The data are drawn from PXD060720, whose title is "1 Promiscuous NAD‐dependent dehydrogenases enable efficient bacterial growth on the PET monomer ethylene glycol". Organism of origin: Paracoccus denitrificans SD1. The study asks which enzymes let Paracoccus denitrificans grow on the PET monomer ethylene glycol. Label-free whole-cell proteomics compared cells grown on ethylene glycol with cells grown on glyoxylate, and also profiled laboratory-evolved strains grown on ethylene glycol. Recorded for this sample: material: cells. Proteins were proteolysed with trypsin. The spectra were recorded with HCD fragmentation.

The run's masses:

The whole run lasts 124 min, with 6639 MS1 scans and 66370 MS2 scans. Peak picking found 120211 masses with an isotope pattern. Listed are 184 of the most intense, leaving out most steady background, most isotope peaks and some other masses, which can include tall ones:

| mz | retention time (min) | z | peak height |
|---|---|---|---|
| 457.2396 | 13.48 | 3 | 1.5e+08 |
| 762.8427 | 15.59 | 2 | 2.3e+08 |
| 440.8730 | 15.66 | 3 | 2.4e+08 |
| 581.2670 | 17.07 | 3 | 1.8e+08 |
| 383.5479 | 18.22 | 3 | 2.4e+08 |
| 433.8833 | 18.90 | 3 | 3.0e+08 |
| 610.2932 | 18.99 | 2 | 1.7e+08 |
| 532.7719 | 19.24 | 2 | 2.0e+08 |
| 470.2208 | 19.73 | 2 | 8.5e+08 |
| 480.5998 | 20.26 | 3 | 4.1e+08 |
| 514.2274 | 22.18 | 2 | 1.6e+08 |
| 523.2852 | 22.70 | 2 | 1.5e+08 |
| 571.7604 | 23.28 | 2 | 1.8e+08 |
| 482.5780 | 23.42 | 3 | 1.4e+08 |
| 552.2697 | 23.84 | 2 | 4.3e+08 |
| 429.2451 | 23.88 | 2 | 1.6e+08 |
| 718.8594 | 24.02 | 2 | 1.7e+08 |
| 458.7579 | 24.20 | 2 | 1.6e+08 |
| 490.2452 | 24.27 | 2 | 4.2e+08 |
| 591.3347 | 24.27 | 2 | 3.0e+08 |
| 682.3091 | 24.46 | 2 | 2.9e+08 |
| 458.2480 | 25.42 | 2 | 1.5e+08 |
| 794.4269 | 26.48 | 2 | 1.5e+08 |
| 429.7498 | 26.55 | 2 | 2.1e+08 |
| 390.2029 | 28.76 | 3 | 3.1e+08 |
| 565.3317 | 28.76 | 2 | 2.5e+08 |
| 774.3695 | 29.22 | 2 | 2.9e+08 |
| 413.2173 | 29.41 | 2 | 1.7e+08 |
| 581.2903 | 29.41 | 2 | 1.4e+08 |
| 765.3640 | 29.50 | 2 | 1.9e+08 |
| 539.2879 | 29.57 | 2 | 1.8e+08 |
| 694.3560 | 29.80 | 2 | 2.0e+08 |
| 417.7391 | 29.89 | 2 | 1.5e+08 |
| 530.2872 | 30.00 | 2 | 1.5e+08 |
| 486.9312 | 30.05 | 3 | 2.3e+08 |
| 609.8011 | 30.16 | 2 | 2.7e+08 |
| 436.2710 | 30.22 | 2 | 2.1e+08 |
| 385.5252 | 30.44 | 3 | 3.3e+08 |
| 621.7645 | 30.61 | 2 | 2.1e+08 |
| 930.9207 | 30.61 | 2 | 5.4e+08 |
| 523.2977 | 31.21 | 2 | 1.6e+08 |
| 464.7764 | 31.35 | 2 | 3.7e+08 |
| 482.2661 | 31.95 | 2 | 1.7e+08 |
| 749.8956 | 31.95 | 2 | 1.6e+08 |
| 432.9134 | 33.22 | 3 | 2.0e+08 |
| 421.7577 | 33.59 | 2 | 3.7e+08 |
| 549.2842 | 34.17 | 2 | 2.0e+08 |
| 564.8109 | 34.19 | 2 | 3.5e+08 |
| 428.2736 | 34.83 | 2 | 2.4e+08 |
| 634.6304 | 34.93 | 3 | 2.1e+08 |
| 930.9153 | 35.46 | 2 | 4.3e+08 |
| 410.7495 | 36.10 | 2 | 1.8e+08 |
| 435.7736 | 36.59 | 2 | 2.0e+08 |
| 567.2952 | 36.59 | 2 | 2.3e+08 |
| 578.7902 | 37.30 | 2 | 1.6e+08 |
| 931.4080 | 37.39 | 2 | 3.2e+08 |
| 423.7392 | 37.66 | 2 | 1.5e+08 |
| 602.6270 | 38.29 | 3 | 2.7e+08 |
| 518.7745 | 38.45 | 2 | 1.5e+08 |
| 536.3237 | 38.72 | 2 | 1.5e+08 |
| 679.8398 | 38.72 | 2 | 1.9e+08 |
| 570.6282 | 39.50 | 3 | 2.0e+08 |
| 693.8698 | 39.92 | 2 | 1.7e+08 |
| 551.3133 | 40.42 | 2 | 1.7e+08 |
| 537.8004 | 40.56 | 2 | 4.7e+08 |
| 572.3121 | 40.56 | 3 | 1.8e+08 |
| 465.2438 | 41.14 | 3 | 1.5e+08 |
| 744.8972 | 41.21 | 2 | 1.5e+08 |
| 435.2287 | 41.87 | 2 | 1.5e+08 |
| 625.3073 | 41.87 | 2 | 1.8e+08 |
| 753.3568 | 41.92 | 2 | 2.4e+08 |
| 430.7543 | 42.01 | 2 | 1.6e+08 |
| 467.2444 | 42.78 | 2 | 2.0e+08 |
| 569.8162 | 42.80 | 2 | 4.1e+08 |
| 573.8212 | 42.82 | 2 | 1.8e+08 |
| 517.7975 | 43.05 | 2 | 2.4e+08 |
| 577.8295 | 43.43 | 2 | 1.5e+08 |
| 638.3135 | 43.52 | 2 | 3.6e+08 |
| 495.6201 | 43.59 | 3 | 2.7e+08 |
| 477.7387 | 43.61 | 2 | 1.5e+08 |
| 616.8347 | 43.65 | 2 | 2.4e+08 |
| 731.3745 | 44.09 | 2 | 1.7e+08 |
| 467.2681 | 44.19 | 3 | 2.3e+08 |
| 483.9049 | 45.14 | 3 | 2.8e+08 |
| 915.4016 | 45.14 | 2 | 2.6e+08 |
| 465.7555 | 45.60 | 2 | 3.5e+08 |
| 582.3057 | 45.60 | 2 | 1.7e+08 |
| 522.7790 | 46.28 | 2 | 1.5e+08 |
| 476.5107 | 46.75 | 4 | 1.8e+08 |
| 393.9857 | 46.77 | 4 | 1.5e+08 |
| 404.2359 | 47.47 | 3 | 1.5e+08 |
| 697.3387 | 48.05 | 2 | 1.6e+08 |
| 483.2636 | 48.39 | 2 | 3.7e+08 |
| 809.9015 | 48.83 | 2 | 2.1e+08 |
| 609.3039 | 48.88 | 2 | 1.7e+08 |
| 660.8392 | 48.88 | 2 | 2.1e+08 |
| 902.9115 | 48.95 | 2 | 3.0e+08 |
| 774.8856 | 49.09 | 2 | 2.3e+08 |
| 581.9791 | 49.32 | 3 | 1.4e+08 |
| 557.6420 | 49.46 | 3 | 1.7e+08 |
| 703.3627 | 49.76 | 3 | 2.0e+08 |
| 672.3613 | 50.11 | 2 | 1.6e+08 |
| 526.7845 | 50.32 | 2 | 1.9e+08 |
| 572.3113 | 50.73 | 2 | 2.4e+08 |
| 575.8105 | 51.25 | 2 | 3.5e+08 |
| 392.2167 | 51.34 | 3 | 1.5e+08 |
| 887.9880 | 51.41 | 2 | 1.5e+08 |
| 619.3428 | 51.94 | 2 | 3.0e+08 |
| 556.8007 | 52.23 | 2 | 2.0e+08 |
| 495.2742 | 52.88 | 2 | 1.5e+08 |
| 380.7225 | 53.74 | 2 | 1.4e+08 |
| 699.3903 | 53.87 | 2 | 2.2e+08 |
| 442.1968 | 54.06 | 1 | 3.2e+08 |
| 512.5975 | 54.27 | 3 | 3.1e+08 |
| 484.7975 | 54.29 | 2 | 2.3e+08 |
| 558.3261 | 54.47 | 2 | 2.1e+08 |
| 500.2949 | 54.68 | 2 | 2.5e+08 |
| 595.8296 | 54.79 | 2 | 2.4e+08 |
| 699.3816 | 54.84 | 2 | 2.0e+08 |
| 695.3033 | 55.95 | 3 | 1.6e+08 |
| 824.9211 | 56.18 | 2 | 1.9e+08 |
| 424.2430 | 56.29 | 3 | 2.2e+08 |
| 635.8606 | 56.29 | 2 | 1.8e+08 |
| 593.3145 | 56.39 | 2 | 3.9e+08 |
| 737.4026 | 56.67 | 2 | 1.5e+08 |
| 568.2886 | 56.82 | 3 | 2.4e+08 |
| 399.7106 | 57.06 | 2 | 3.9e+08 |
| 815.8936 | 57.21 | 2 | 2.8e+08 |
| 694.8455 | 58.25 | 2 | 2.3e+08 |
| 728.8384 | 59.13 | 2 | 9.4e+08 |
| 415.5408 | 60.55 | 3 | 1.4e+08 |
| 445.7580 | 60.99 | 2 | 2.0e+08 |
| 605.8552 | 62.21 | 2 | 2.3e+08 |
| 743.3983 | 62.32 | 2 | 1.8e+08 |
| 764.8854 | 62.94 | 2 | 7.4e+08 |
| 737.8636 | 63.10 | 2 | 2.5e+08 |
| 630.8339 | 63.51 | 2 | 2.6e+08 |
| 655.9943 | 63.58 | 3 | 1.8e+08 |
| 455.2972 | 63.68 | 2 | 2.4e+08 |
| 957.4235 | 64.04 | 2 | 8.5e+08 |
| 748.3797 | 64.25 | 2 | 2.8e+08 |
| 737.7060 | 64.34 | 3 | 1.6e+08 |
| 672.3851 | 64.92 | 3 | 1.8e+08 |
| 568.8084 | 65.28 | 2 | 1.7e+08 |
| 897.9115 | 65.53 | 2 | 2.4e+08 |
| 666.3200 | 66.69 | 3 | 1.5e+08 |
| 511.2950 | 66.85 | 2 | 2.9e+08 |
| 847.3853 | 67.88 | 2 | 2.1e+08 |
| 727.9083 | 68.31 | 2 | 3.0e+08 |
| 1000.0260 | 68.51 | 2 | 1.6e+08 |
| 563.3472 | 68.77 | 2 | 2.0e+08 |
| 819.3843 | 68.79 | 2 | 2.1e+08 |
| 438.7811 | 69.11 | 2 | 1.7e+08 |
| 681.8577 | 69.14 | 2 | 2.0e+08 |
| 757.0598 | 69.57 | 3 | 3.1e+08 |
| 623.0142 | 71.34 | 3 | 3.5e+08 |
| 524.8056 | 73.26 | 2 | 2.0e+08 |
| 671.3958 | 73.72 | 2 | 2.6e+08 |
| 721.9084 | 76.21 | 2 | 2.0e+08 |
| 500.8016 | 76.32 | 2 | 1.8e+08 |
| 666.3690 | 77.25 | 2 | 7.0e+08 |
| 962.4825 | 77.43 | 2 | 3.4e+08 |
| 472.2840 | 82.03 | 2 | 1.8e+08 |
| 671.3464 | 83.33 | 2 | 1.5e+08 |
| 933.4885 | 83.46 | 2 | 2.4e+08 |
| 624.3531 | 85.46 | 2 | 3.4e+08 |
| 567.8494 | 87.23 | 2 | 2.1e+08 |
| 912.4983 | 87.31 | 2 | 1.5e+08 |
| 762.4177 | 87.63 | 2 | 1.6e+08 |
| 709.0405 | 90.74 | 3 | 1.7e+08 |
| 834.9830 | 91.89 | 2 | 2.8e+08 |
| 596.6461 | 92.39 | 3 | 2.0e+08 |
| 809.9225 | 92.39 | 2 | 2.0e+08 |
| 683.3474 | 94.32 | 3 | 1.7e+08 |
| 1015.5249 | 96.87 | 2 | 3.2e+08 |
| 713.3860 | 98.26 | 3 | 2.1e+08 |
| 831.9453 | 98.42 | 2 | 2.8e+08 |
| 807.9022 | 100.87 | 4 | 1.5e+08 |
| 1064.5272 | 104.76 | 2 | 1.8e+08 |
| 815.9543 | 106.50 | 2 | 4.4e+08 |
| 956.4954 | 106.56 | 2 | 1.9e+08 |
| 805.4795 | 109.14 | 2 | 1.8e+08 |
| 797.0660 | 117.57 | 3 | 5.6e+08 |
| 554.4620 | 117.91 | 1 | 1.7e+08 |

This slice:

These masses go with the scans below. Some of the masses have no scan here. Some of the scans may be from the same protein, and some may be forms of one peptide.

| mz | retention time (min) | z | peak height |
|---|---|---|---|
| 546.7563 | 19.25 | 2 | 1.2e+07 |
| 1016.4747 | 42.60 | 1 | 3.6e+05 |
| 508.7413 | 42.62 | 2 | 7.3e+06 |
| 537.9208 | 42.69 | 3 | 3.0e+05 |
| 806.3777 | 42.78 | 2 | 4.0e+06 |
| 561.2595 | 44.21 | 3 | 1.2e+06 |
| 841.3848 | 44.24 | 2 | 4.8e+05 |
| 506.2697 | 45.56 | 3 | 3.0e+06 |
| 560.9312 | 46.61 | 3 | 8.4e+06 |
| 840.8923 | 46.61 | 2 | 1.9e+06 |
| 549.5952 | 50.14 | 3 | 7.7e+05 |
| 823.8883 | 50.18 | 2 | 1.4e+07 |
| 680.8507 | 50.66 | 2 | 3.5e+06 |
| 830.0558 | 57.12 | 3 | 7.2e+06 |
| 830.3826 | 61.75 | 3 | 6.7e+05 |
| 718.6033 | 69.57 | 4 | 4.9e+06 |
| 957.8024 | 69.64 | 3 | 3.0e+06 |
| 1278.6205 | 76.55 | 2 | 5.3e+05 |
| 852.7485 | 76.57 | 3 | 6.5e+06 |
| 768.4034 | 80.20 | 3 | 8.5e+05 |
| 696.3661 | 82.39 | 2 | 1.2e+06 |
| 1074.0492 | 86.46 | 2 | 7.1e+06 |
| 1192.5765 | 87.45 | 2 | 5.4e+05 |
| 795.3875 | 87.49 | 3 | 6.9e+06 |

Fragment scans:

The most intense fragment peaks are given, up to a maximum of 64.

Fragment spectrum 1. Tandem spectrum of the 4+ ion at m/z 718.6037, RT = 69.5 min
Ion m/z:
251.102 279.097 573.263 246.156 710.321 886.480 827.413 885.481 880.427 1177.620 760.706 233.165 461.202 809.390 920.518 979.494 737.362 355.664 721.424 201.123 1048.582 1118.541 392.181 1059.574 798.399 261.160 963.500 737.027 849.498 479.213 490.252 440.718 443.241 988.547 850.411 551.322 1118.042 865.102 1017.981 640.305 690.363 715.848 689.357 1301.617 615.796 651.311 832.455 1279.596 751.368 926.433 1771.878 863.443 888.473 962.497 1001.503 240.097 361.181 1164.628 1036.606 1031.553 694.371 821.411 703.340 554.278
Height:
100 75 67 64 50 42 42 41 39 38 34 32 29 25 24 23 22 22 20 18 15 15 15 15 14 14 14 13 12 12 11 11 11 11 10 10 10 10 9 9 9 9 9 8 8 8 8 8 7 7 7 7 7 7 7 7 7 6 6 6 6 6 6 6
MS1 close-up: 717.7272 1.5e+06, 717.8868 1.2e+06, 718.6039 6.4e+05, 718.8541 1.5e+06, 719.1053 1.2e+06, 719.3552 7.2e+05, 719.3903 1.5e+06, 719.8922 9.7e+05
Fragment assignments:
246.156  y2
361.181  y3
573.263  y5
710.321  y6
355.664  y6²⁺
809.390  y7
880.427  y8
440.718  y8²⁺
979.494  y9
490.252  y9²⁺
554.278  y11²⁺
1279.596  y13
640.305  y13²⁺
703.340  y20³⁺
737.027  y21³⁺
760.706  y22³⁺
798.399  y23³⁺
827.413  y24³⁺
865.102  y25³⁺
279.097  b2
392.181  b3
479.213  b4
461.202  b4-H2O
251.102  a2
201.123  int IS
737.362  y21³⁺ M+1
Sequence: DYISIATTRPETMLGDGAVAVHPDDAR (99%)

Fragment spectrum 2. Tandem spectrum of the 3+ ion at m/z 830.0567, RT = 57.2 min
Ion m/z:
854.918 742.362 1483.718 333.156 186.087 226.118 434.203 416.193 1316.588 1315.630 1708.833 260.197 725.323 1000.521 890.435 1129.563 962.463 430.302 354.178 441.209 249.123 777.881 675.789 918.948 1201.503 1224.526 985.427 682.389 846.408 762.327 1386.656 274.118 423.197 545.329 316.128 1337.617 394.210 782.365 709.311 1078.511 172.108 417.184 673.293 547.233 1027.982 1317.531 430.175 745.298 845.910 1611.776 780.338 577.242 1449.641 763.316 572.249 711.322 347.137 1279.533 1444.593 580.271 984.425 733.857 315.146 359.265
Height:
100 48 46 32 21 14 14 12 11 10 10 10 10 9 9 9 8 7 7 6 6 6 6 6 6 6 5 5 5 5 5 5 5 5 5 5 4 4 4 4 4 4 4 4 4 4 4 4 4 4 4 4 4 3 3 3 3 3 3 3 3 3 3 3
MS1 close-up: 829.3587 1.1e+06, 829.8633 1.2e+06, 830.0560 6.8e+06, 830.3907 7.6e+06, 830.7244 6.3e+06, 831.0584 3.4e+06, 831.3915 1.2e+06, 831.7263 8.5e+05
Fragment assignments:
260.197  y2
359.265  y3
430.302  y4
545.329  y5
682.389  y6
1000.521  y9
1129.563  y10
1315.630  y12
1386.656  y13
1483.718  y14
742.362  y14²⁺
777.881  y15²⁺
1611.776  y16
1708.833  y17
854.918  y17²⁺
890.435  y18²⁺
918.948  y19²⁺
962.463  y20²⁺
1027.982  y21²⁺
1078.511  y22²⁺
186.087  b2
333.156  b3
434.203  b4
780.338  b8
845.910  y17-H2O²⁺
846.408  y17-NH3²⁺
315.146  b3-H2O
316.128  b3-NH3
416.193  b4-H2O
547.233  b5-H2O
762.327  b8-H2O
226.118  int GAP
249.123  int FT
347.137  int MSGA
394.210  int PGAPA
423.197  int HDAV
Sequence: NAFTMSGAPGAPAGEEGNFHDAVIK (99%)

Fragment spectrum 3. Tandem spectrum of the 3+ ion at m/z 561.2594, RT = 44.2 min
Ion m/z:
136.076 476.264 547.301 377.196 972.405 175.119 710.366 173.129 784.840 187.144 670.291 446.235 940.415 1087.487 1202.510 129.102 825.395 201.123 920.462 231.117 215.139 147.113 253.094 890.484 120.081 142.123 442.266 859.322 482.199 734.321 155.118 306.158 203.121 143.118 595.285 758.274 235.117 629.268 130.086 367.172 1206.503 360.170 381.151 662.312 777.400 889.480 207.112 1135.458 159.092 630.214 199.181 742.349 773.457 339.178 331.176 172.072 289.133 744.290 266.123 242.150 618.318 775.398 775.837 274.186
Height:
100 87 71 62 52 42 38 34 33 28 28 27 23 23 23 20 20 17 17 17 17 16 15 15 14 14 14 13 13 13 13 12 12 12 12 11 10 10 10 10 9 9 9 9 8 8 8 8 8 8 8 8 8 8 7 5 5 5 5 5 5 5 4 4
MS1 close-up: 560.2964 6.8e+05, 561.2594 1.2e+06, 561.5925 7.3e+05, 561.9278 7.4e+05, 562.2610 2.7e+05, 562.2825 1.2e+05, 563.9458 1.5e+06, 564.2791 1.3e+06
Fragment assignments:
175.119  y1
306.158  y2
377.196  y3
476.264  y4
547.301  y5
710.366  y6
825.395  y7
940.415  y8
1087.487  y9
1202.510  y10
670.291  y11²⁺
734.321  y13²⁺
784.840  y14²⁺
215.139  b2
595.285  b6
742.349  b7
972.405  b9
1135.458  b10
1206.503  b11
289.133  y2-NH3
360.170  y3-NH3
775.837  y14-H2O²⁺
187.144  a2
242.150  int AVA
253.094  int HD
266.123  int GAH
367.172  int TGAH
381.151  int GAHD
120.081  imm. F
136.076  imm. Y
Sequence: ITGAHDFN[Deamidated]DYAVAMR (99%)

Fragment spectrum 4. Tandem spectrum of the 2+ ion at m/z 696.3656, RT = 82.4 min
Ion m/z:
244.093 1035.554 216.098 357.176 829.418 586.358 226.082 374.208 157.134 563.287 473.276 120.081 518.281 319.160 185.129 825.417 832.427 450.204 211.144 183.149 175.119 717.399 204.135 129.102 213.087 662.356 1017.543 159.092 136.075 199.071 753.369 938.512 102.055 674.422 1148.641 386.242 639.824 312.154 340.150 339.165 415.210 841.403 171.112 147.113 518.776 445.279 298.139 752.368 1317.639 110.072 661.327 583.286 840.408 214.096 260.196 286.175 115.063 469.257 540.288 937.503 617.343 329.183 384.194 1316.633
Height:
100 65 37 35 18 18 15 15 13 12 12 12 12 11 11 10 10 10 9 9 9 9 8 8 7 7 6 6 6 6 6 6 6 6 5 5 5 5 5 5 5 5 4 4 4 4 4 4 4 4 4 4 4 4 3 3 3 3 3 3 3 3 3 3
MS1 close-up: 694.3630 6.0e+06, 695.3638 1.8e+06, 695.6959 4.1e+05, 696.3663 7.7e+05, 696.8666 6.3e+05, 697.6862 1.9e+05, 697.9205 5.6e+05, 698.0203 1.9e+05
Fragment assignments:
147.113  y1
204.135  y2
319.160  y3
450.204  y4
563.287  y5
662.356  y6
825.417  y7
1035.554  y9
518.281  y9²⁺
1148.641  y10
244.093  b2
357.176  b3
129.102  y1-H2O
1017.543  y9-H2O
226.082  b2-H2O
339.165  b3-H2O
340.150  b3-NH3
216.098  a2
329.183  a3
183.149  int IP-CO
211.144  int IP
374.208  int PLY
473.276  int PLYV
586.358  int PLYVL
717.399  int PLYVLM
102.055  imm. E
136.075  imm. Y
Sequence: NEIPLYVLMDGK (99%)

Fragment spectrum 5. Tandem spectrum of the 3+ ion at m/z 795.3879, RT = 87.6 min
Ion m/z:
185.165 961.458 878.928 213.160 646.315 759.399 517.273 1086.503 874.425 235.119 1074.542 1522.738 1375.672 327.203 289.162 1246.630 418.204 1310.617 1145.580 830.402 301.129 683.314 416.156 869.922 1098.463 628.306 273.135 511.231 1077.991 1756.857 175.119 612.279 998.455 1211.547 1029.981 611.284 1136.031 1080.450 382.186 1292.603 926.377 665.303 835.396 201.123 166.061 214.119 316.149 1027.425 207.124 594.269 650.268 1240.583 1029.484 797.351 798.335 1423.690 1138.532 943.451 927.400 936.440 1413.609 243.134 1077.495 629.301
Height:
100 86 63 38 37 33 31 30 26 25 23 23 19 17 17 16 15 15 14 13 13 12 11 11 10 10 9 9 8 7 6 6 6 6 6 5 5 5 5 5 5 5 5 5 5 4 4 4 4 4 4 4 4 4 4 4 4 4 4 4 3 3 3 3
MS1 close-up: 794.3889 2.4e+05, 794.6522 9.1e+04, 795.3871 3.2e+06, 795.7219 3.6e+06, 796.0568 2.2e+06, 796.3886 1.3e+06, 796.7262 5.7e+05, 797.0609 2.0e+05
Fragment assignments:
175.119  y1
289.162  y2
418.204  y3
517.273  y4
646.315  y5
759.399  y6
874.425  y7
961.458  y8
1074.542  y9
1145.580  y10
1246.630  y11
1375.672  y12
1522.738  y13
830.402  y14²⁺
1756.857  y15
878.928  y15²⁺
936.440  y16²⁺
1029.484  y17²⁺
1086.503  y18²⁺
1136.031  y19²⁺
213.160  b2
327.203  b3
628.306  b5
1138.532  b9
1310.617  b11
1423.690  b12
869.922  b15²⁺
943.451  y8-H2O
1077.495  y18-H2O²⁺
1077.991  y18-NH3²⁺
611.284  b5-NH3
1292.603  b11-H2O
185.165  a2
201.123  int IS
207.124  int PH-CO
214.119  int VN
235.119  int PH
243.134  int LE
273.135  int NW-CO
301.129  int NW
316.149  int ISD
382.186  int PHF
416.156  int NWD
511.231  int PHFE
612.279  int PHFET
683.314  int PHFETA
1029.981  y17²⁺ M+1
Sequence: LVNWDPHFETAISDLEVENR (99%)

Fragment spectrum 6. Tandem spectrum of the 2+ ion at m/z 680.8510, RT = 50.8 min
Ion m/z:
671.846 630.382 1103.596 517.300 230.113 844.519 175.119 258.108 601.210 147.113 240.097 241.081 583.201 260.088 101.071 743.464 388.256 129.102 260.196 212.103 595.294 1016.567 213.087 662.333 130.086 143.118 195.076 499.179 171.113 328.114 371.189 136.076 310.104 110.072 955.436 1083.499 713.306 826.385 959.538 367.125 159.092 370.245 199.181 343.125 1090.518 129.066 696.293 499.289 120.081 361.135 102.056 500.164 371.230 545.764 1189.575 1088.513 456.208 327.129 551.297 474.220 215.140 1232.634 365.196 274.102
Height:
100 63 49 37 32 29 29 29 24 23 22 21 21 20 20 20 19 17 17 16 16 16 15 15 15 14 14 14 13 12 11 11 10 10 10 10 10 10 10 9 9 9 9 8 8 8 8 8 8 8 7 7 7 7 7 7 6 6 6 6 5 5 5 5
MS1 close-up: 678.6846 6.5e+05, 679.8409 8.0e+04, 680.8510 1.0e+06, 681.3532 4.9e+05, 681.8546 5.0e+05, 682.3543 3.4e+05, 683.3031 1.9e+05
Fragment assignments:
147.113  y1
260.196  y2
388.256  y3
517.300  y4
630.382  y5
743.464  y6
844.519  y7
959.538  y8
1016.567  y9
1103.596  y10
1232.634  y11
258.108  b2
129.102  y1-H2O
130.086  y1-NH3
370.245  y3-H2O
371.230  y3-NH3
499.289  y4-H2O
240.097  b2-H2O
241.081  b2-NH3
327.129  b3-H2O
328.114  b3-NH3
499.179  b5-H2O
500.164  b5-NH3
601.210  b6-NH3
713.306  b7-H2O
826.385  b8-H2O
955.436  b9-H2O
1083.499  b10-H2O
101.071  a1
230.113  a2
671.846  parent-H2O²⁺
215.140  int TI
260.088  int SGD
274.102  int ESG
361.135  int SGDT
371.189  int IEQ
102.056  imm. E
Sequence: QESGDTIIEQLK (99%)

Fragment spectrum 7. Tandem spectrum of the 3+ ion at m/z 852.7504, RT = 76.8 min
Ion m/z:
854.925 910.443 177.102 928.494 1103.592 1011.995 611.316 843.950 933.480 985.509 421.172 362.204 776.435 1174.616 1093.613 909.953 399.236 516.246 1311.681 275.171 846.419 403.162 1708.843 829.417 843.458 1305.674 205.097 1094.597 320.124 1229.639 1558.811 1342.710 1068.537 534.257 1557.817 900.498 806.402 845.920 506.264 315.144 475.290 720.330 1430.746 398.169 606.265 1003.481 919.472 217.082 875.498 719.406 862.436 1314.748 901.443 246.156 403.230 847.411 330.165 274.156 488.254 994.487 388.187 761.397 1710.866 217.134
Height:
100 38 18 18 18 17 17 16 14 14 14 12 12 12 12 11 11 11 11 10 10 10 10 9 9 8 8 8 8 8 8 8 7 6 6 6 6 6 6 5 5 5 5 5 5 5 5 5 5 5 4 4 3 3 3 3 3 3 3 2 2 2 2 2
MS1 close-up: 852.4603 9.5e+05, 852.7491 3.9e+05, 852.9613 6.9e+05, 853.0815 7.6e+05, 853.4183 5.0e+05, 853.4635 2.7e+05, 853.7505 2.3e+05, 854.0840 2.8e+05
Fragment assignments:
403.230  y3
761.397  y6
862.436  y7
933.480  y8
1103.592  y10
1174.616  y11
1311.681  y12
806.402  y15²⁺
1708.843  y16
854.925  y16²⁺
1011.995  y18²⁺
1068.537  y19²⁺
205.097  b2
320.124  b3
421.172  b4
534.257  b5
720.330  b6
845.920  y16-H2O²⁺
846.419  y16-NH3²⁺
909.953  y17-H2O²⁺
910.443  y17-NH3²⁺
1003.481  y18-NH3²⁺
403.162  b4-H2O
516.246  b5-H2O
177.102  a2
506.264  a5
217.082  int DT
315.144  int WQ
330.165  int DTL
398.169  int PGQD
606.265  int PGQDHA
Sequence: GFDTLWQPGQDHAGIATQMVVER (99%)
Further peaks fit a co-eluting peptide: RIEPDFAVGPFLSGAK (2+, m/z 852.46): y3 275.171, y4 362.204, b3 399.236, y5 475.290, b5 611.316, y7 719.406, y8 776.435, b7 829.417, y9 875.498, b8 928.494, b9 985.509, b11 1229.639, b12 1342.710

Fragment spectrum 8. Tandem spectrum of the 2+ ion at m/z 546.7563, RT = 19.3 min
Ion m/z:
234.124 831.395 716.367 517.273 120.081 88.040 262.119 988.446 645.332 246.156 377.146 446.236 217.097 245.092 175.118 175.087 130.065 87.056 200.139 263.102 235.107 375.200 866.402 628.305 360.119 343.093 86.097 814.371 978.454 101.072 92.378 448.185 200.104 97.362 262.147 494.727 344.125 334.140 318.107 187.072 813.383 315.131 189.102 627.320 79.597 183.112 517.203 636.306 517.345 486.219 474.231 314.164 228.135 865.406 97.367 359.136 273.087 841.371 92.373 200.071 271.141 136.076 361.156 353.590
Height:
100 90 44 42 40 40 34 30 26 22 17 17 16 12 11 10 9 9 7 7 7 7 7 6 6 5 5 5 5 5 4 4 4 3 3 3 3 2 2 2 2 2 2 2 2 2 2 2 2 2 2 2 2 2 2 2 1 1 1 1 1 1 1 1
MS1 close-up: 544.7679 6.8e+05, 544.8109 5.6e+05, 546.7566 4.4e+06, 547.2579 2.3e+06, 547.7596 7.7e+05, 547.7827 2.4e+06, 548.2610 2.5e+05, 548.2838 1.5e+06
Fragment assignments:
175.118  y1
246.156  y2
375.200  y3
446.236  y4
517.273  y5
645.332  y6
716.367  y7
831.395  y8
262.119  b2
377.146  b3
448.185  b4
627.320  y6-H2O
628.305  y6-NH3
314.164  y6-H2O²⁺
813.383  y8-H2O
814.371  y8-NH3
245.092  b2-NH3
359.136  b3-H2O
360.119  b3-NH3
87.056  a1
234.124  a2
187.072  int DA
200.104  int AQ
235.107  int FD-CO
263.102  int FD
271.141  int AQA
315.131  int DAQ
334.140  int FDA
88.040  imm. D
101.072  imm. Q
120.081  imm. F
Sequence: NFDAQAAEAR (99%)

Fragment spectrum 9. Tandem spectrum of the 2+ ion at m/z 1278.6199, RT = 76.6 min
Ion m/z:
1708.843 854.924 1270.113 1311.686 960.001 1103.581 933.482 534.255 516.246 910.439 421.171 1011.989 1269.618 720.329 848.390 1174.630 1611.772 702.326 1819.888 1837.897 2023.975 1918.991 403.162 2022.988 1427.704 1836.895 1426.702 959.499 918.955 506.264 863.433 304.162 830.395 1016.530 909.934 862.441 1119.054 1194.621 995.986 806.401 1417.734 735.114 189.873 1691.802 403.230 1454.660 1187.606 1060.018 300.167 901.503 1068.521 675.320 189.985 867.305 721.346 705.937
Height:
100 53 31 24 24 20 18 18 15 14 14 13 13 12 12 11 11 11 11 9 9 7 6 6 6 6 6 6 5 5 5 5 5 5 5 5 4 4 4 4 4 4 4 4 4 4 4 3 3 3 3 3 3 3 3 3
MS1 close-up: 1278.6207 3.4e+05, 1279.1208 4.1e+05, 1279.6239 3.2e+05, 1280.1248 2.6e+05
The same neutral mass as scan 7, at another charge and at about the same time. Shared peaks include that scan's y10, y11, y12, y15²⁺, y16, y16²⁺, y18²⁺ and y19²⁺.
Fragment assignments:
304.162  y2
403.230  y3
862.441  y7
933.482  y8
1103.581  y10
1174.630  y11
1311.686  y12
1426.702  y13
1611.772  y15
806.401  y15²⁺
1708.843  y16
854.924  y16²⁺
1836.895  y17
918.955  y17²⁺
2022.988  y18
1011.989  y18²⁺
1068.521  y19²⁺
1119.054  y20²⁺
421.171  b4
534.255  b5
720.329  b6
848.390  b7
1691.802  y16-NH3
1819.888  y17-NH3
909.934  y17-H2O²⁺
910.439  y17-NH3²⁺
1060.018  y19-NH3²⁺
403.162  b4-H2O
516.246  b5-H2O
702.326  b6-H2O
830.395  b7-H2O
506.264  a5
1269.618  parent-H2O²⁺
1270.113  parent-NH3²⁺
1427.704  y13 M+1
1837.897  y17 M+1
2023.975  y18 M+1
Sequence: GFDTLWQPGQDHAGIATQMVVER (99%)

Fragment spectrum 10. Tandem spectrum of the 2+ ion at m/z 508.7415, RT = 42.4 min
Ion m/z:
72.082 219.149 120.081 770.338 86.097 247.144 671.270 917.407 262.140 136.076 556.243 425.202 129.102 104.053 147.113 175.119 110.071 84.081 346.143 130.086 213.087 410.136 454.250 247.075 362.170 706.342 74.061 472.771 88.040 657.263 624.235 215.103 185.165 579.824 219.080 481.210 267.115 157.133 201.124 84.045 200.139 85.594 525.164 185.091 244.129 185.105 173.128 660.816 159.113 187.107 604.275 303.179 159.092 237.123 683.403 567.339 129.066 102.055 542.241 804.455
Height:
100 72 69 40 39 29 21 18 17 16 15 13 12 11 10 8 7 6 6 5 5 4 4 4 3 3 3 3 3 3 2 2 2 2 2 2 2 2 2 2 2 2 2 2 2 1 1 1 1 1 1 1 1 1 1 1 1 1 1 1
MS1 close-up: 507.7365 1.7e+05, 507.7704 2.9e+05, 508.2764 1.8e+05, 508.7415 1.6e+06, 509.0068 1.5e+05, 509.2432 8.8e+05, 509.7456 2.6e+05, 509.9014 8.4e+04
Fragment assignments:
147.113  y1
262.140  y2
425.202  y3
556.243  y4
671.270  y5
770.338  y6
917.407  y7
247.144  b2
129.102  y1-H2O
130.086  y1-NH3
244.129  y2-H2O
219.149  a2
187.107  int VD-CO
215.103  int VD
219.080  int DM-CO
247.075  int DM
346.143  int VDM
362.170  int FVD
410.136  int DMY
525.164  int DMYD
72.082  imm. V
84.081  imm. K-NH3
88.040  imm. D
104.053  imm. M
120.081  imm. F
136.076  imm. Y
Sequence: VFVDMYDK (99%)

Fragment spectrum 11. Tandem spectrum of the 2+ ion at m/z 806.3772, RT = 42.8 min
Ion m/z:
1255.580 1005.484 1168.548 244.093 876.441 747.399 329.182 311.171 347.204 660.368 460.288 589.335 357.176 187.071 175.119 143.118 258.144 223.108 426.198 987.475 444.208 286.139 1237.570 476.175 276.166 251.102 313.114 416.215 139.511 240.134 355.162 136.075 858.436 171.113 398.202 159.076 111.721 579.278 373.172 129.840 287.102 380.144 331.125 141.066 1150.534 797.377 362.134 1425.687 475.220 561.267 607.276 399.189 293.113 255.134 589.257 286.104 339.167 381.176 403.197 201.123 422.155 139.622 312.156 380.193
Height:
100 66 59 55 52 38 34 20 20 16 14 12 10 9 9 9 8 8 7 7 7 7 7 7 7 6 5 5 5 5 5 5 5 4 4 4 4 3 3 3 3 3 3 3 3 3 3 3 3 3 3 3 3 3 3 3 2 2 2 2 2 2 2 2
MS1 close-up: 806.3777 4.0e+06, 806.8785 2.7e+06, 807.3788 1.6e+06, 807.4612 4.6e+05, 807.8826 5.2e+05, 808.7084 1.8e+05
Fragment assignments:
175.119  y1
276.166  y2
347.204  y3
460.288  y4
589.335  y5
660.368  y6
747.399  y7
876.441  y8
1005.484  y9
1168.548  y10
1255.580  y11
1425.687  y13
187.071  b2
244.093  b3
357.176  b4
444.208  b5
607.276  b6
858.436  y8-H2O
987.475  y9-H2O
1150.534  y10-H2O
1237.570  y11-H2O
339.167  b4-H2O
426.198  b5-H2O
589.257  b6-H2O
159.076  a2
329.182  a4
416.215  a5
579.278  a6
797.377  parent-H2O²⁺
143.118  int GL-CO
171.113  int GL
201.123  int LS
223.108  int SY-CO
240.134  int GLS-H2O
251.102  int SY
258.144  int GLS
286.139  int DGL
293.113  int YE
362.134  int SYE-H2O
373.172  int DGLS
380.144  int SYE
422.155  int YEE
136.075  imm. Y
Sequence: ADGLSYEESAEIATR (99%)

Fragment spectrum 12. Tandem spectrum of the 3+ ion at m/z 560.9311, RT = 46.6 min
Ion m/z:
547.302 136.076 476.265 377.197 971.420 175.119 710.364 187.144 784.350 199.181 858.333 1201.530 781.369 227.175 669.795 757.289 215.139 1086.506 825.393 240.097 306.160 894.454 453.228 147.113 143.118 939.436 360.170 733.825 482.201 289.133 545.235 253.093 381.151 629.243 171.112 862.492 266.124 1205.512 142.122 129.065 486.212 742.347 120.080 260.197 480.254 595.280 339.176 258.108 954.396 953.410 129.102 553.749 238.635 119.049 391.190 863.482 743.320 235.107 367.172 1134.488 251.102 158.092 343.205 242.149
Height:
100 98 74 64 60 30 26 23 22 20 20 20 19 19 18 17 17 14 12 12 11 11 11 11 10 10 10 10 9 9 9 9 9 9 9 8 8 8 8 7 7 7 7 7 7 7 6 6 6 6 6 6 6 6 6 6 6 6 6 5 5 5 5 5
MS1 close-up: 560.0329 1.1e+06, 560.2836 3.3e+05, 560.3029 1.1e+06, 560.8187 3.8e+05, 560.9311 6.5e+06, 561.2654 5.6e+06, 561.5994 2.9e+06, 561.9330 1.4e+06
Compared with scan 3, the neutral mass is about 0.98 Da lighter. Recurring here: scan 3's b7, y1, y2, y3, y4, y5, y6 and y7. Shifted by that mass: scan 3's b9 to 971.420, b10 to 1134.488, b11 to 1205.512, y8 to 939.436, y9 to 1086.506.
Fragment assignments:
175.119  y1
306.160  y2
377.197  y3
476.265  y4
238.635  y4²⁺
547.302  y5
710.364  y6
825.393  y7
939.436  y8
1086.506  y9
1201.530  y10
669.795  y11²⁺
733.825  y13²⁺
784.350  y14²⁺
215.139  b2
480.254  b5
595.280  b6
742.347  b7
971.420  b9
486.212  b9²⁺
1134.488  b10
1205.512  b11
158.092  y1-NH3
289.133  y2-NH3
360.170  y3-NH3
953.410  b9-H2O
954.396  b9-NH3
187.144  a2
129.065  int GA
143.118  int AV-CO
171.112  int AV
235.107  int YA
242.149  int AVA
253.093  int HD
266.124  int GAH
367.172  int TGAH
381.151  int GAHD
120.080  imm. F
136.076  imm. Y
Sequence: ITGAHDFNDYAVAMR (99%)

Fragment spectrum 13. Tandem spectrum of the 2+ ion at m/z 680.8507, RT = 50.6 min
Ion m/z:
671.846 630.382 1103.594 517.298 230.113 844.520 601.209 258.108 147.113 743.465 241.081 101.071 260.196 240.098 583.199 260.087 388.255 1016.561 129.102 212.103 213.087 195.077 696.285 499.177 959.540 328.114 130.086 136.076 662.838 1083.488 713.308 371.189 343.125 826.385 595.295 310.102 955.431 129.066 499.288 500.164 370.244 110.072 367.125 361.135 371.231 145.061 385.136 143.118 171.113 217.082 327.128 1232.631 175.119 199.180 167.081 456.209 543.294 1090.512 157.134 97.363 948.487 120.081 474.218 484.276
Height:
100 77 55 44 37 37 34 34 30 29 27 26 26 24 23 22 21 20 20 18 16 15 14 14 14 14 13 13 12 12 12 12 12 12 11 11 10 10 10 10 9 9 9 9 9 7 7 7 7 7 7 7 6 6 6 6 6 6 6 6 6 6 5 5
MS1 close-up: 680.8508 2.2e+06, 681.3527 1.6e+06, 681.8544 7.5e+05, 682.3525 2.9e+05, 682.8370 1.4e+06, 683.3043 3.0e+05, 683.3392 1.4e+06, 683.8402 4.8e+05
Same precursor as scan 6 and at about the same time. Recurring here: that scan's y4, y5, y6, y7, y8, y9, y10 and y11.
Fragment assignments:
147.113  y1
260.196  y2
388.255  y3
517.298  y4
630.382  y5
743.465  y6
844.520  y7
959.540  y8
1016.561  y9
1103.594  y10
1232.631  y11
258.108  b2
129.102  y1-H2O
130.086  y1-NH3
370.244  y3-H2O
371.231  y3-NH3
499.288  y4-H2O
543.294  y10-H2O²⁺
240.098  b2-H2O
241.081  b2-NH3
327.128  b3-H2O
328.114  b3-NH3
385.136  b4-NH3
499.177  b5-H2O
500.164  b5-NH3
601.209  b6-NH3
713.308  b7-H2O
955.431  b9-H2O
1083.488  b10-H2O
101.071  a1
230.113  a2
671.846  parent-H2O²⁺
145.061  int SG
217.082  int ES
260.087  int SGD
361.135  int SGDT
484.276  int IIEQ
Sequence: QESGDTIIEQLK (99%)

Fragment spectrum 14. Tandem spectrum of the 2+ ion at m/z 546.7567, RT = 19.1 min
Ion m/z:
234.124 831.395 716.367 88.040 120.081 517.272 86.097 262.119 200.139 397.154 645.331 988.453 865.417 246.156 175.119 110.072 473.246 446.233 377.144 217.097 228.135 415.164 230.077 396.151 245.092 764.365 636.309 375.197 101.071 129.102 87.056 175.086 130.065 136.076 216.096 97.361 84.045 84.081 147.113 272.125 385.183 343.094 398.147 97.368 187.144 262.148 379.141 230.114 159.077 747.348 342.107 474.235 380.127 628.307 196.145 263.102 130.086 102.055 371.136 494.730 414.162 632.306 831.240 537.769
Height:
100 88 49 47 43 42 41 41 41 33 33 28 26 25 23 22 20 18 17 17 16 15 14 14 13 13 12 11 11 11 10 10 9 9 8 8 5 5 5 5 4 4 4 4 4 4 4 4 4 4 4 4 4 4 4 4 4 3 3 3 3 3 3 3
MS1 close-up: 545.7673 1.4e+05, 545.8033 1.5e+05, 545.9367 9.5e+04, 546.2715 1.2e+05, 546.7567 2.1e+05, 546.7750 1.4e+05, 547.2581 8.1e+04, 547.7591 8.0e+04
Same precursor as scan 8 and at about the same time. The peaks in common include scan 8's y1, y2, y3, y4, y5, y6, y7 and y8.
Fragment assignments:
175.119  y1
246.156  y2
375.197  y3
446.233  y4
517.272  y5
645.331  y6
716.367  y7
831.395  y8
262.119  b2
377.144  b3
628.307  y6-NH3
245.092  b2-NH3
87.056  a1
234.124  a2
263.102  int FD
272.125  int AAE
84.045  imm. E-H2O
88.040  imm. D
101.071  imm. Q
102.055  imm. E
120.081  imm. F
Sequence: NFDAQAAEAR (99%)
Further peaks fit a co-eluting peptide: NLTQYPNSR (2+, m/z 546.78): b2 228.135, y2 262.148, y4 473.246, y5 636.309, y6 764.365, y7 865.417

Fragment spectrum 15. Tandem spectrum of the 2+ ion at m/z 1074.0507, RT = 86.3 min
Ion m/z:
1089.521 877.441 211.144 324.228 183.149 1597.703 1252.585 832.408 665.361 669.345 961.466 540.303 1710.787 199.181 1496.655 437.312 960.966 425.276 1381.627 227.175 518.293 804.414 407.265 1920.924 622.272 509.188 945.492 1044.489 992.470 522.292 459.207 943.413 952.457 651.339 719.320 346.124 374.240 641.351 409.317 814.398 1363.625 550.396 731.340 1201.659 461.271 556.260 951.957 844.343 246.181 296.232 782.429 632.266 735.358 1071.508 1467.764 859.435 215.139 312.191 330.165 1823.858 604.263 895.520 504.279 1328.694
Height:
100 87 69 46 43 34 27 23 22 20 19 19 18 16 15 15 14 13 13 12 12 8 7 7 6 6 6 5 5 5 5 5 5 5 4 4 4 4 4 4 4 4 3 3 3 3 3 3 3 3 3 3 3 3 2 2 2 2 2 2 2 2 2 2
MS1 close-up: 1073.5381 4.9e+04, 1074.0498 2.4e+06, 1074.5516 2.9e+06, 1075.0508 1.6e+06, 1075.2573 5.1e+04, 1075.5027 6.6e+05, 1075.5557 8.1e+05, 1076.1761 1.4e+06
Fragment assignments:
246.181  y2
374.240  y4
461.271  y5
518.293  y6
665.361  y7
877.441  y9
992.470  y10
1089.521  y11
1252.585  y12
1381.627  y13
1496.655  y14
1597.703  y15
1710.787  y16
1823.858  y17
1920.924  y18
960.966  y18²⁺
227.175  b2
324.228  b3
437.312  b4
550.396  b5
895.520  b8
859.435  y9-H2O
1071.508  y11-H2O
1363.625  y13-H2O
951.957  y18-H2O²⁺
952.457  y18-NH3²⁺
199.181  a2
296.232  a3
409.317  a4
183.149  int IP-CO
211.144  int IP
215.139  int IT
330.165  int ITD
346.124  int TDE
425.276  int PIIT
459.207  int ITDE
509.188  int TDEY
540.303  int PIITD
669.345  int PIITDE
961.466  y18²⁺ M+1
Sequence: LIPIITDEYPDPDFGSGAVK (99%)

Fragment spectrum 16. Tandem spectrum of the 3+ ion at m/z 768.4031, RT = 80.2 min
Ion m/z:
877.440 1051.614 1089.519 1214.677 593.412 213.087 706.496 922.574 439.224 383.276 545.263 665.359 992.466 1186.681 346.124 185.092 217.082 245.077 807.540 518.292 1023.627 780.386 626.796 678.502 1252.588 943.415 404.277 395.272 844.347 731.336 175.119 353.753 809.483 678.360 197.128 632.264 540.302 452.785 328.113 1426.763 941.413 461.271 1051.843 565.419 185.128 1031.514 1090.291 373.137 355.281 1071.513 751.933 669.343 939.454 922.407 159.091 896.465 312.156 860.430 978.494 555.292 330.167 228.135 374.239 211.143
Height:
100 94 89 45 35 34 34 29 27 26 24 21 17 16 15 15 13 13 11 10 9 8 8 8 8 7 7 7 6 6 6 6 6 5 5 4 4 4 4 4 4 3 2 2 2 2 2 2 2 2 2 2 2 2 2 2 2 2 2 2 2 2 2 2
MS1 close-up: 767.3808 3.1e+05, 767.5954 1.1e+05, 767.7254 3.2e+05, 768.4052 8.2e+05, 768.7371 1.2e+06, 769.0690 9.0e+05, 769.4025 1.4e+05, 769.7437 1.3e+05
Relative to scan 15, this peptide measures about 156.10 Da heavier. Shared peaks include scan 15's y4, y5, y6, y7, y9, y10, y11 and y12. Shifted by that mass: scan 15's b2 to 383.276 (b3 here), b4 to 593.412 (b5 here), b5 to 706.496 (b6 here), b8 to 1051.614 (b9 here).
Fragment assignments:
374.239  y4
461.271  y5
518.292  y6
665.359  y7
780.386  y8
877.440  y9
439.224  y9²⁺
992.466  y10
1089.519  y11
545.263  y11²⁺
1252.588  y12
626.796  y12²⁺
383.276  b3
593.412  b5
706.496  b6
353.753  b6²⁺
807.540  b7
404.277  b7²⁺
922.574  b8
1051.614  b9
1214.677  b10
1426.763  b12
1071.513  y11-H2O
395.272  b7-H2O²⁺
452.785  b8-H2O²⁺
355.281  a3
565.419  a5
678.502  a6
1186.681  a10
185.092  int PD-CO
211.143  int IP
213.087  int PD
217.082  int TD
228.135  int GAV
245.077  int DE
312.156  int ITD-H2O
328.113  int DPD
330.167  int ITD
346.124  int TDE
540.302  int PIITD
669.343  int PIITDE
Sequence: RLIPIITDEYPDPDFGSGAVK (99%)

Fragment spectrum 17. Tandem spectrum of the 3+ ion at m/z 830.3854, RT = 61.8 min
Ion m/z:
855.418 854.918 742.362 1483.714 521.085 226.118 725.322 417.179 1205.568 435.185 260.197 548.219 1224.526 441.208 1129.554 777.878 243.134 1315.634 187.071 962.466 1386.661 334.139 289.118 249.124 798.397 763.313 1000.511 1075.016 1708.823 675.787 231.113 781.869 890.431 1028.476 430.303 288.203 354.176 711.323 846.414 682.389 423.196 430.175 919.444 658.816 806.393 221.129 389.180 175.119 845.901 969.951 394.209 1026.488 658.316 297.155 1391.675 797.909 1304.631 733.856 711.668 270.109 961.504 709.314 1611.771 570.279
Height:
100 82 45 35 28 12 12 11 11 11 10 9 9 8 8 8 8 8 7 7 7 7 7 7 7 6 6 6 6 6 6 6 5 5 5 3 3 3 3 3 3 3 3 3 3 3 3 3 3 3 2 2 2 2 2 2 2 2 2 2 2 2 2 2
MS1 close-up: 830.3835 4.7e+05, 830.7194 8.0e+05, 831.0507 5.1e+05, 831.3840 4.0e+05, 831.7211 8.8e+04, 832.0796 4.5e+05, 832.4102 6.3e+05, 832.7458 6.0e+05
Relative to scan 2, this peptide measures about 0.99 Da heavier. The peaks in common include scan 2's y14, y14²⁺, y15²⁺, y16, y17, y17²⁺, y18²⁺ and y20²⁺. Shifted by that mass: that scan's b2 to 187.071, b3 to 334.139, b4 to 435.185.
Fragment assignments:
260.197  y2
430.303  y4
682.389  y6
1000.511  y9
1129.554  y10
1315.634  y12
658.316  y12²⁺
1386.661  y13
1483.714  y14
742.362  y14²⁺
777.878  y15²⁺
1611.771  y16
806.393  y16²⁺
1708.823  y17
854.918  y17²⁺
890.431  y18²⁺
962.466  y20²⁺
187.071  b2
334.139  b3
435.185  b4
733.856  y14-NH3²⁺
845.901  y17-H2O²⁺
846.414  y17-NH3²⁺
417.179  b4-H2O
548.219  b5-H2O
763.313  b8-H2O
221.129  int FT-CO
226.118  int GAP
231.113  int FT-H2O
249.124  int FT
297.155  int APGA
394.209  int PGAPA
423.196  int HDAV
658.816  y12²⁺ M+1
855.418  y17²⁺ M+1
Sequence: N[Deamidated]AFTMSGAPGAPAGEEGNFHDAVIK (98%)

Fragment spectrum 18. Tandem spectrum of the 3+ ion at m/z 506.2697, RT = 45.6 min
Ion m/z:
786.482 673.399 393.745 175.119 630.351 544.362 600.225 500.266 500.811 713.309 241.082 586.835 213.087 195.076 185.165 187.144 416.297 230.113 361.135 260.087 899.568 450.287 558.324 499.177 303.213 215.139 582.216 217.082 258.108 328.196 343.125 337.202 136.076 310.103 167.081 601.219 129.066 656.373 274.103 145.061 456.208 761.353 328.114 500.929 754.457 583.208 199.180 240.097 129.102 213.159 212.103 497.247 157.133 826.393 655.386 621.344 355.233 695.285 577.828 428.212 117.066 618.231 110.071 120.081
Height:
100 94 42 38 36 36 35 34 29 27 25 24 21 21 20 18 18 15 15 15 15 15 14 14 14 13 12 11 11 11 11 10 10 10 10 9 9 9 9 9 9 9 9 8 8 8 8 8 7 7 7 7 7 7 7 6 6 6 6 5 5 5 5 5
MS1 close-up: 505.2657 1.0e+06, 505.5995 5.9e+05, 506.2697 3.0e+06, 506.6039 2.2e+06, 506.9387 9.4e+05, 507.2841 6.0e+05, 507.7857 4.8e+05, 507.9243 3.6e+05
Relative to scan 6, this peptide measures about 156.10 Da heavier. Shared peaks include scan 6's b2. Moved by the same mass: scan 6's y1 to 303.213 (y2 here), y2 to 416.297 (y3 here), y3 to 544.362 (y4 here), y4 to 673.399 (y5 here), y5 to 786.482 (y6 here).
Fragment assignments:
175.119  y1
303.213  y2
416.297  y3
544.362  y4
673.399  y5
337.202  y5²⁺
786.482  y6
393.745  y6²⁺
899.568  y7
450.287  y7²⁺
500.811  y8²⁺
558.324  y9²⁺
586.835  y10²⁺
630.351  y11²⁺
258.108  b2
618.231  b6
655.386  y5-H2O
656.373  y5-NH3
328.196  y5-H2O²⁺
577.828  y10-H2O²⁺
621.344  y11-H2O²⁺
240.097  b2-H2O
241.082  b2-NH3
328.114  b3-NH3
499.177  b5-H2O
600.225  b6-H2O
713.309  b7-H2O
826.393  b8-H2O
230.113  a2
500.266  parent-H2O³⁺
117.066  int SG-CO
145.061  int SG
187.144  int TI-CO
215.139  int TI
217.082  int ES
260.087  int SGD
274.103  int ESG
361.135  int SGDT
Sequence: QESGDTIIEQLKR (99%)

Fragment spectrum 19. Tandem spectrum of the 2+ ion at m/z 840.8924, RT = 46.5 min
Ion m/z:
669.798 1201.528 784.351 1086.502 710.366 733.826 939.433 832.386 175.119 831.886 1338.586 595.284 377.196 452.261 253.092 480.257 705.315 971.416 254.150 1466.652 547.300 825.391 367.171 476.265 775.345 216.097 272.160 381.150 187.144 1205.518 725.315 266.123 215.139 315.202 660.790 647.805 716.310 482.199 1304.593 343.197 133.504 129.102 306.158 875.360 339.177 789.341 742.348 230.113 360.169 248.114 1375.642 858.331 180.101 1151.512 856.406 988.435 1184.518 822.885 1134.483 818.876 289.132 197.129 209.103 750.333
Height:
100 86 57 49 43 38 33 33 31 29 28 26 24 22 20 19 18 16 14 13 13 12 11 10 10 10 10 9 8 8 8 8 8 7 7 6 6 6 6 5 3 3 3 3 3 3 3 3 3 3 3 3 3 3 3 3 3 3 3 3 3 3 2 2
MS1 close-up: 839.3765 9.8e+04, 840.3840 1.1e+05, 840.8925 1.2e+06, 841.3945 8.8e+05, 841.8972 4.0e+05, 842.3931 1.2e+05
The same neutral mass as scan 12, in a different charge state and at about the same time. The peaks in common include scan 12's y6, y7, y8, y9, y10, y11²⁺, y13²⁺ and y14²⁺.
Fragment assignments:
175.119  y1
306.158  y2
377.196  y3
476.265  y4
547.300  y5
710.366  y6
825.391  y7
939.433  y8
1086.502  y9
1201.528  y10
1338.586  y11
669.798  y11²⁺
705.315  y12²⁺
1466.652  y13
733.826  y13²⁺
784.351  y14²⁺
215.139  b2
272.160  b3
343.197  b4
480.257  b5
595.284  b6
742.348  b7
971.416  b9
1134.483  b10
1205.518  b11
1304.593  b12
289.132  y2-NH3
360.169  y3-NH3
660.790  y11-H2O²⁺
725.315  y13-NH3²⁺
775.345  y14-H2O²⁺
197.129  b2-H2O
254.150  b3-H2O
187.144  a2
315.202  a4
452.261  a5
831.886  parent-H2O²⁺
832.386  parent-NH3²⁺
209.103  int AH
230.113  int TGA
253.092  int HD
266.123  int GAH
367.171  int TGAH
381.150  int GAHD
Sequence: ITGAHDFNDYAVAMR (99%)

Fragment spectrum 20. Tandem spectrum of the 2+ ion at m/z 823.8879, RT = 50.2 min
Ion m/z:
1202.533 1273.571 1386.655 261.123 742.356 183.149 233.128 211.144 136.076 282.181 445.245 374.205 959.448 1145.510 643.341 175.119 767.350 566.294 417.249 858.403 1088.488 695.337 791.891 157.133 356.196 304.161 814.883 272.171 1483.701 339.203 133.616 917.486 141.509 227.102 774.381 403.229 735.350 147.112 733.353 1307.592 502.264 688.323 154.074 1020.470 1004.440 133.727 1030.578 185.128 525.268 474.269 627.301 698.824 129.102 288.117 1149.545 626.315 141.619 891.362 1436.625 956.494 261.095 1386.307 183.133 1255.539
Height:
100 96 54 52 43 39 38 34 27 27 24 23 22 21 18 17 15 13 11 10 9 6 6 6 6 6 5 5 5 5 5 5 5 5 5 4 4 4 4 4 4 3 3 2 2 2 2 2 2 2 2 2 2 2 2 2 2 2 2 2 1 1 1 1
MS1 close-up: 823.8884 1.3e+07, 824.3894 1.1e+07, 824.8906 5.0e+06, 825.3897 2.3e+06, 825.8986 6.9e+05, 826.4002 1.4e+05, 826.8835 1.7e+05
Fragment assignments:
175.119  y1
304.161  y2
403.229  y3
566.294  y4
695.337  y5
858.403  y6
959.448  y7
1088.488  y8
1145.510  y9
1202.533  y10
1273.571  y11
1386.655  y12
1483.701  y13
742.356  y13²⁺
261.123  b2
374.205  b3
445.245  b4
502.264  b5
688.323  b7
733.353  y13-H2O²⁺
356.196  b3-H2O
233.128  a2
417.249  a4
474.269  a5
814.883  parent-H2O²⁺
157.133  int LA-CO
185.128  int LA
282.181  int PLA
288.117  int GET
339.203  int PLAG
525.268  int PLAGGE
136.076  imm. Y
Sequence: YPLAGGETYEYVER (99%)
Further peaks fit a co-eluting peptide: LPEGTEMVM[Oxidation]PGDNLK (2+, m/z 823.89): y1 147.112, b2 211.144, b6 627.301, y6 643.341, b9 1004.440, y12 1307.592

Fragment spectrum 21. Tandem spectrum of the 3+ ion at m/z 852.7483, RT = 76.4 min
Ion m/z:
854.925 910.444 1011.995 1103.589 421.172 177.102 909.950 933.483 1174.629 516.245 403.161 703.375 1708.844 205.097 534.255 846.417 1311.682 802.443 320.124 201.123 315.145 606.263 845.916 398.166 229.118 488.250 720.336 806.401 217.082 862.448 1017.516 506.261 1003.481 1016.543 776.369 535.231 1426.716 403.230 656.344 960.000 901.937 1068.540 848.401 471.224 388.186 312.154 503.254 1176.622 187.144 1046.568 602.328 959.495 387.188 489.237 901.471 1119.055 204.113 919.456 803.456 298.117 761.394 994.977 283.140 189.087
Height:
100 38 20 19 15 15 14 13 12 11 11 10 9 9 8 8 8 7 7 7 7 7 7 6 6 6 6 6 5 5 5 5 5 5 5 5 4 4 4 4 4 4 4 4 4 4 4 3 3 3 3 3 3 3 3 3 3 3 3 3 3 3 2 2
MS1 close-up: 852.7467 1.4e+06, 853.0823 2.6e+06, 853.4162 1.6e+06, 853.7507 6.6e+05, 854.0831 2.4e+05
The same neutral mass as scan 9, at another charge and at about the same time. Shared peaks include that scan's y12, y13, y15²⁺, y16, y16²⁺, y18²⁺, y19²⁺ and y20²⁺.
Fragment assignments:
403.230  y3
761.394  y6
862.448  y7
933.483  y8
1046.568  y9
1103.589  y10
1174.629  y11
1311.682  y12
656.344  y12²⁺
1426.716  y13
806.401  y15²⁺
1708.844  y16
854.925  y16²⁺
1011.995  y18²⁺
1068.540  y19²⁺
1119.055  y20²⁺
205.097  b2
320.124  b3
421.172  b4
534.255  b5
720.336  b6
848.401  b7
845.916  y16-H2O²⁺
846.417  y16-NH3²⁺
909.950  y17-H2O²⁺
910.444  y17-NH3²⁺
1003.481  y18-NH3²⁺
403.161  b4-H2O
516.245  b5-H2O
177.102  a2
506.261  a5
189.087  int DT-CO
201.123  int VE-CO
217.082  int DT
229.118  int VE
283.140  int QPG
315.145  int WQ
398.166  int PGQD
606.263  int PGQDHA
Sequence: GFDTLWQPGQDHAGIATQMVVER (99%)

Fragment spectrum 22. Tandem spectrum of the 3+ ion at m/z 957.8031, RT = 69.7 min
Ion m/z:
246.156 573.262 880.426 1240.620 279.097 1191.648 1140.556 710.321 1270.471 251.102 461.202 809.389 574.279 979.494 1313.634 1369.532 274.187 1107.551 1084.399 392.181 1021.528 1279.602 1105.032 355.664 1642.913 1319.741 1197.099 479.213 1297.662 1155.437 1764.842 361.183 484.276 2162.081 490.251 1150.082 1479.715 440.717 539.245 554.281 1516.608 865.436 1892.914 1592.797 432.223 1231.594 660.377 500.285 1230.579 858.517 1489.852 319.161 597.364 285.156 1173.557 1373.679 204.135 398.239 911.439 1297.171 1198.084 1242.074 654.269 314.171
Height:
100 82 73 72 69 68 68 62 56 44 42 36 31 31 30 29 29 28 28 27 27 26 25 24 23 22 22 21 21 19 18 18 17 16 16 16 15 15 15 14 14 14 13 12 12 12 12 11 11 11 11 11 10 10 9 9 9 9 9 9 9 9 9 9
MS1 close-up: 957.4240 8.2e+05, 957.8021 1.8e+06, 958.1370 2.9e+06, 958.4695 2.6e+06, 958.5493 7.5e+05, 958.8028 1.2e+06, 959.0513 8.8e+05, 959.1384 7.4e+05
The same neutral mass as scan 1, at another charge and at about the same time. The peaks in common include scan 1's y6²⁺, y7, y8, y8²⁺, y9, y9²⁺, y11²⁺ and y13.
Fragment assignments:
246.156  y2
361.183  y3
573.262  y5
710.321  y6
355.664  y6²⁺
809.389  y7
880.426  y8
440.717  y8²⁺
979.494  y9
490.251  y9²⁺
1107.551  y11
554.281  y11²⁺
1279.602  y13
1105.032  y21²⁺
1140.556  y22²⁺
1197.099  y23²⁺
1240.620  y24²⁺
279.097  b2
392.181  b3
479.213  b4
865.436  b8
1021.528  b9
1479.715  b13
1592.797  b14
1764.842  b16
911.439  b17²⁺
1892.914  b18
2162.081  b21
1150.082  b22²⁺
1313.634  b25²⁺
461.202  b4-H2O
251.102  a2
Sequence: DYISIATTRPETMLGDGAVAVHPDDAR (99%)
Further peaks fit a co-eluting peptide: IGLNFVDAGDEEDGYDGK (2+, m/z 957.42): y2 204.135, y3 319.161, b4 398.239, y5 539.245, y6 654.269, y10 1084.399, y11 1155.437, y12 1270.471, y13 1369.532, y14 1516.608

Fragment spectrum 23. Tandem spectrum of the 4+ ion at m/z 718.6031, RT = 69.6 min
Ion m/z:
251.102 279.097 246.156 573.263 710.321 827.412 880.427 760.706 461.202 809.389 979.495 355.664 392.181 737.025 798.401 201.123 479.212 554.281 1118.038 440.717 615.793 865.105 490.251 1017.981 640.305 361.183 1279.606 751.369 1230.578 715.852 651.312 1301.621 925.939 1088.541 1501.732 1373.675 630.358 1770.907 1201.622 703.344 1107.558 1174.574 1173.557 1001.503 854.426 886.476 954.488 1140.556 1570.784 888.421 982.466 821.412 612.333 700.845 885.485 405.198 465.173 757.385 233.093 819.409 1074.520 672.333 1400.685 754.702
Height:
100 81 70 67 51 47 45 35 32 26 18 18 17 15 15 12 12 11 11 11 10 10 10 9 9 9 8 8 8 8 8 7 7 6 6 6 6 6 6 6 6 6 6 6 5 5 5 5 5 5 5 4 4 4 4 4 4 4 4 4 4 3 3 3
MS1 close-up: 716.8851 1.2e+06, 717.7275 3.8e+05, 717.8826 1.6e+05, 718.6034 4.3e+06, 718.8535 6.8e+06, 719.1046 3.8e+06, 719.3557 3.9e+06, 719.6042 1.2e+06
The same precursor as scan 1 and at about the same time. Shared peaks include scan 1's y13, y13²⁺, y20³⁺, y21³⁺, y22³⁺, y23³⁺, y24³⁺ and y25³⁺.
Fragment assignments:
246.156  y2
361.183  y3
573.263  y5
710.321  y6
355.664  y6²⁺
809.389  y7
405.198  y7²⁺
880.427  y8
440.717  y8²⁺
979.495  y9
490.251  y9²⁺
1107.558  y11
554.281  y11²⁺
1279.606  y13
640.305  y13²⁺
925.939  y18²⁺
703.344  y20³⁺
737.025  y21³⁺
1140.556  y22²⁺
760.706  y22³⁺
798.401  y23³⁺
827.412  y24³⁺
865.105  y25³⁺
279.097  b2
392.181  b3
479.212  b4
461.202  b4-H2O
251.102  a2
201.123  int IS
233.093  int TM
465.173  int HPDD
Sequence: DYISIATTRPETMLGDGAVAVHPDDAR (99%)

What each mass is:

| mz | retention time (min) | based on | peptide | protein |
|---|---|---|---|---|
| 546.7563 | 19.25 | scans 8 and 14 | NFDAQAAEAR | valS |
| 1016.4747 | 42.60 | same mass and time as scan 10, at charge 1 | VFVDMYDK | valS |
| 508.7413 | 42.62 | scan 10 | VFVDMYDK | valS |
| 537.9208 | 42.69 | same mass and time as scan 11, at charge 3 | ADGLSYEESAEIATR | valS |
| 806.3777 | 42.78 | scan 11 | ADGLSYEESAEIATR | valS |
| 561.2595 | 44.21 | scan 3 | ITGAHDFN[Deamidated]DYAVAMR | valS |
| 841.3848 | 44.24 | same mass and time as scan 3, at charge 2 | ITGAHDFN[Deamidated]DYAVAMR | valS |
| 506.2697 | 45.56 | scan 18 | QESGDTIIEQLKR | valS |
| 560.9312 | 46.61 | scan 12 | ITGAHDFNDYAVAMR | valS |
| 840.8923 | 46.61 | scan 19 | ITGAHDFNDYAVAMR | valS |
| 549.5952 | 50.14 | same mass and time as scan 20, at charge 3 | YPLAGGETYEYVER | valS |
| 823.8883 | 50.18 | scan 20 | YPLAGGETYEYVER | valS |
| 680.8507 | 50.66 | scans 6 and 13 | QESGDTIIEQLK | valS |
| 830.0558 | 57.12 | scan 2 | NAFTMSGAPGAPAGEEGNFHDAVIK | valS |
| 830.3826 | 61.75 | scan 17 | N[Deamidated]AFTMSGAPGAPAGEEGNFHDAVIK | valS |
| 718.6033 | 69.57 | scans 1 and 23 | DYISIATTRPETMLGDGAVAVHPDDAR | valS |
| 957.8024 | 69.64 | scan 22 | DYISIATTRPETMLGDGAVAVHPDDAR | valS |
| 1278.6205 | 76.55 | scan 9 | GFDTLWQPGQDHAGIATQMVVER | valS |
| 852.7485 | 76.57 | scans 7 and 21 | GFDTLWQPGQDHAGIATQMVVER | valS |
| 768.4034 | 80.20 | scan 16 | RLIPIITDEYPDPDFGSGAVK | valS |
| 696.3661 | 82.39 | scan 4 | NEIPLYVLMDGK | valS |
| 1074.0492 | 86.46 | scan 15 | LIPIITDEYPDPDFGSGAVK | valS |
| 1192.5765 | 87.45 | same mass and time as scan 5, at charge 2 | LVNWDPHFETAISDLEVENR | valS |
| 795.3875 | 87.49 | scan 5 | LVNWDPHFETAISDLEVENR | valS |

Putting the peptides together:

- Scans 1, 2, 3, 4, 5, 6, 7, 8, 9, 10, 11, 12, 13, 14, 15, 16, 17, 18, 19, 20, 21, 22 and 23: 14 peptides of Valine--tRNA ligase (valS, A1B4H8). These scans cover residues 6-15, 74-96, 123-135, 145-177, 186-205, 216-229, 242-268, 288-335 and 340-354 of its 1030 residues.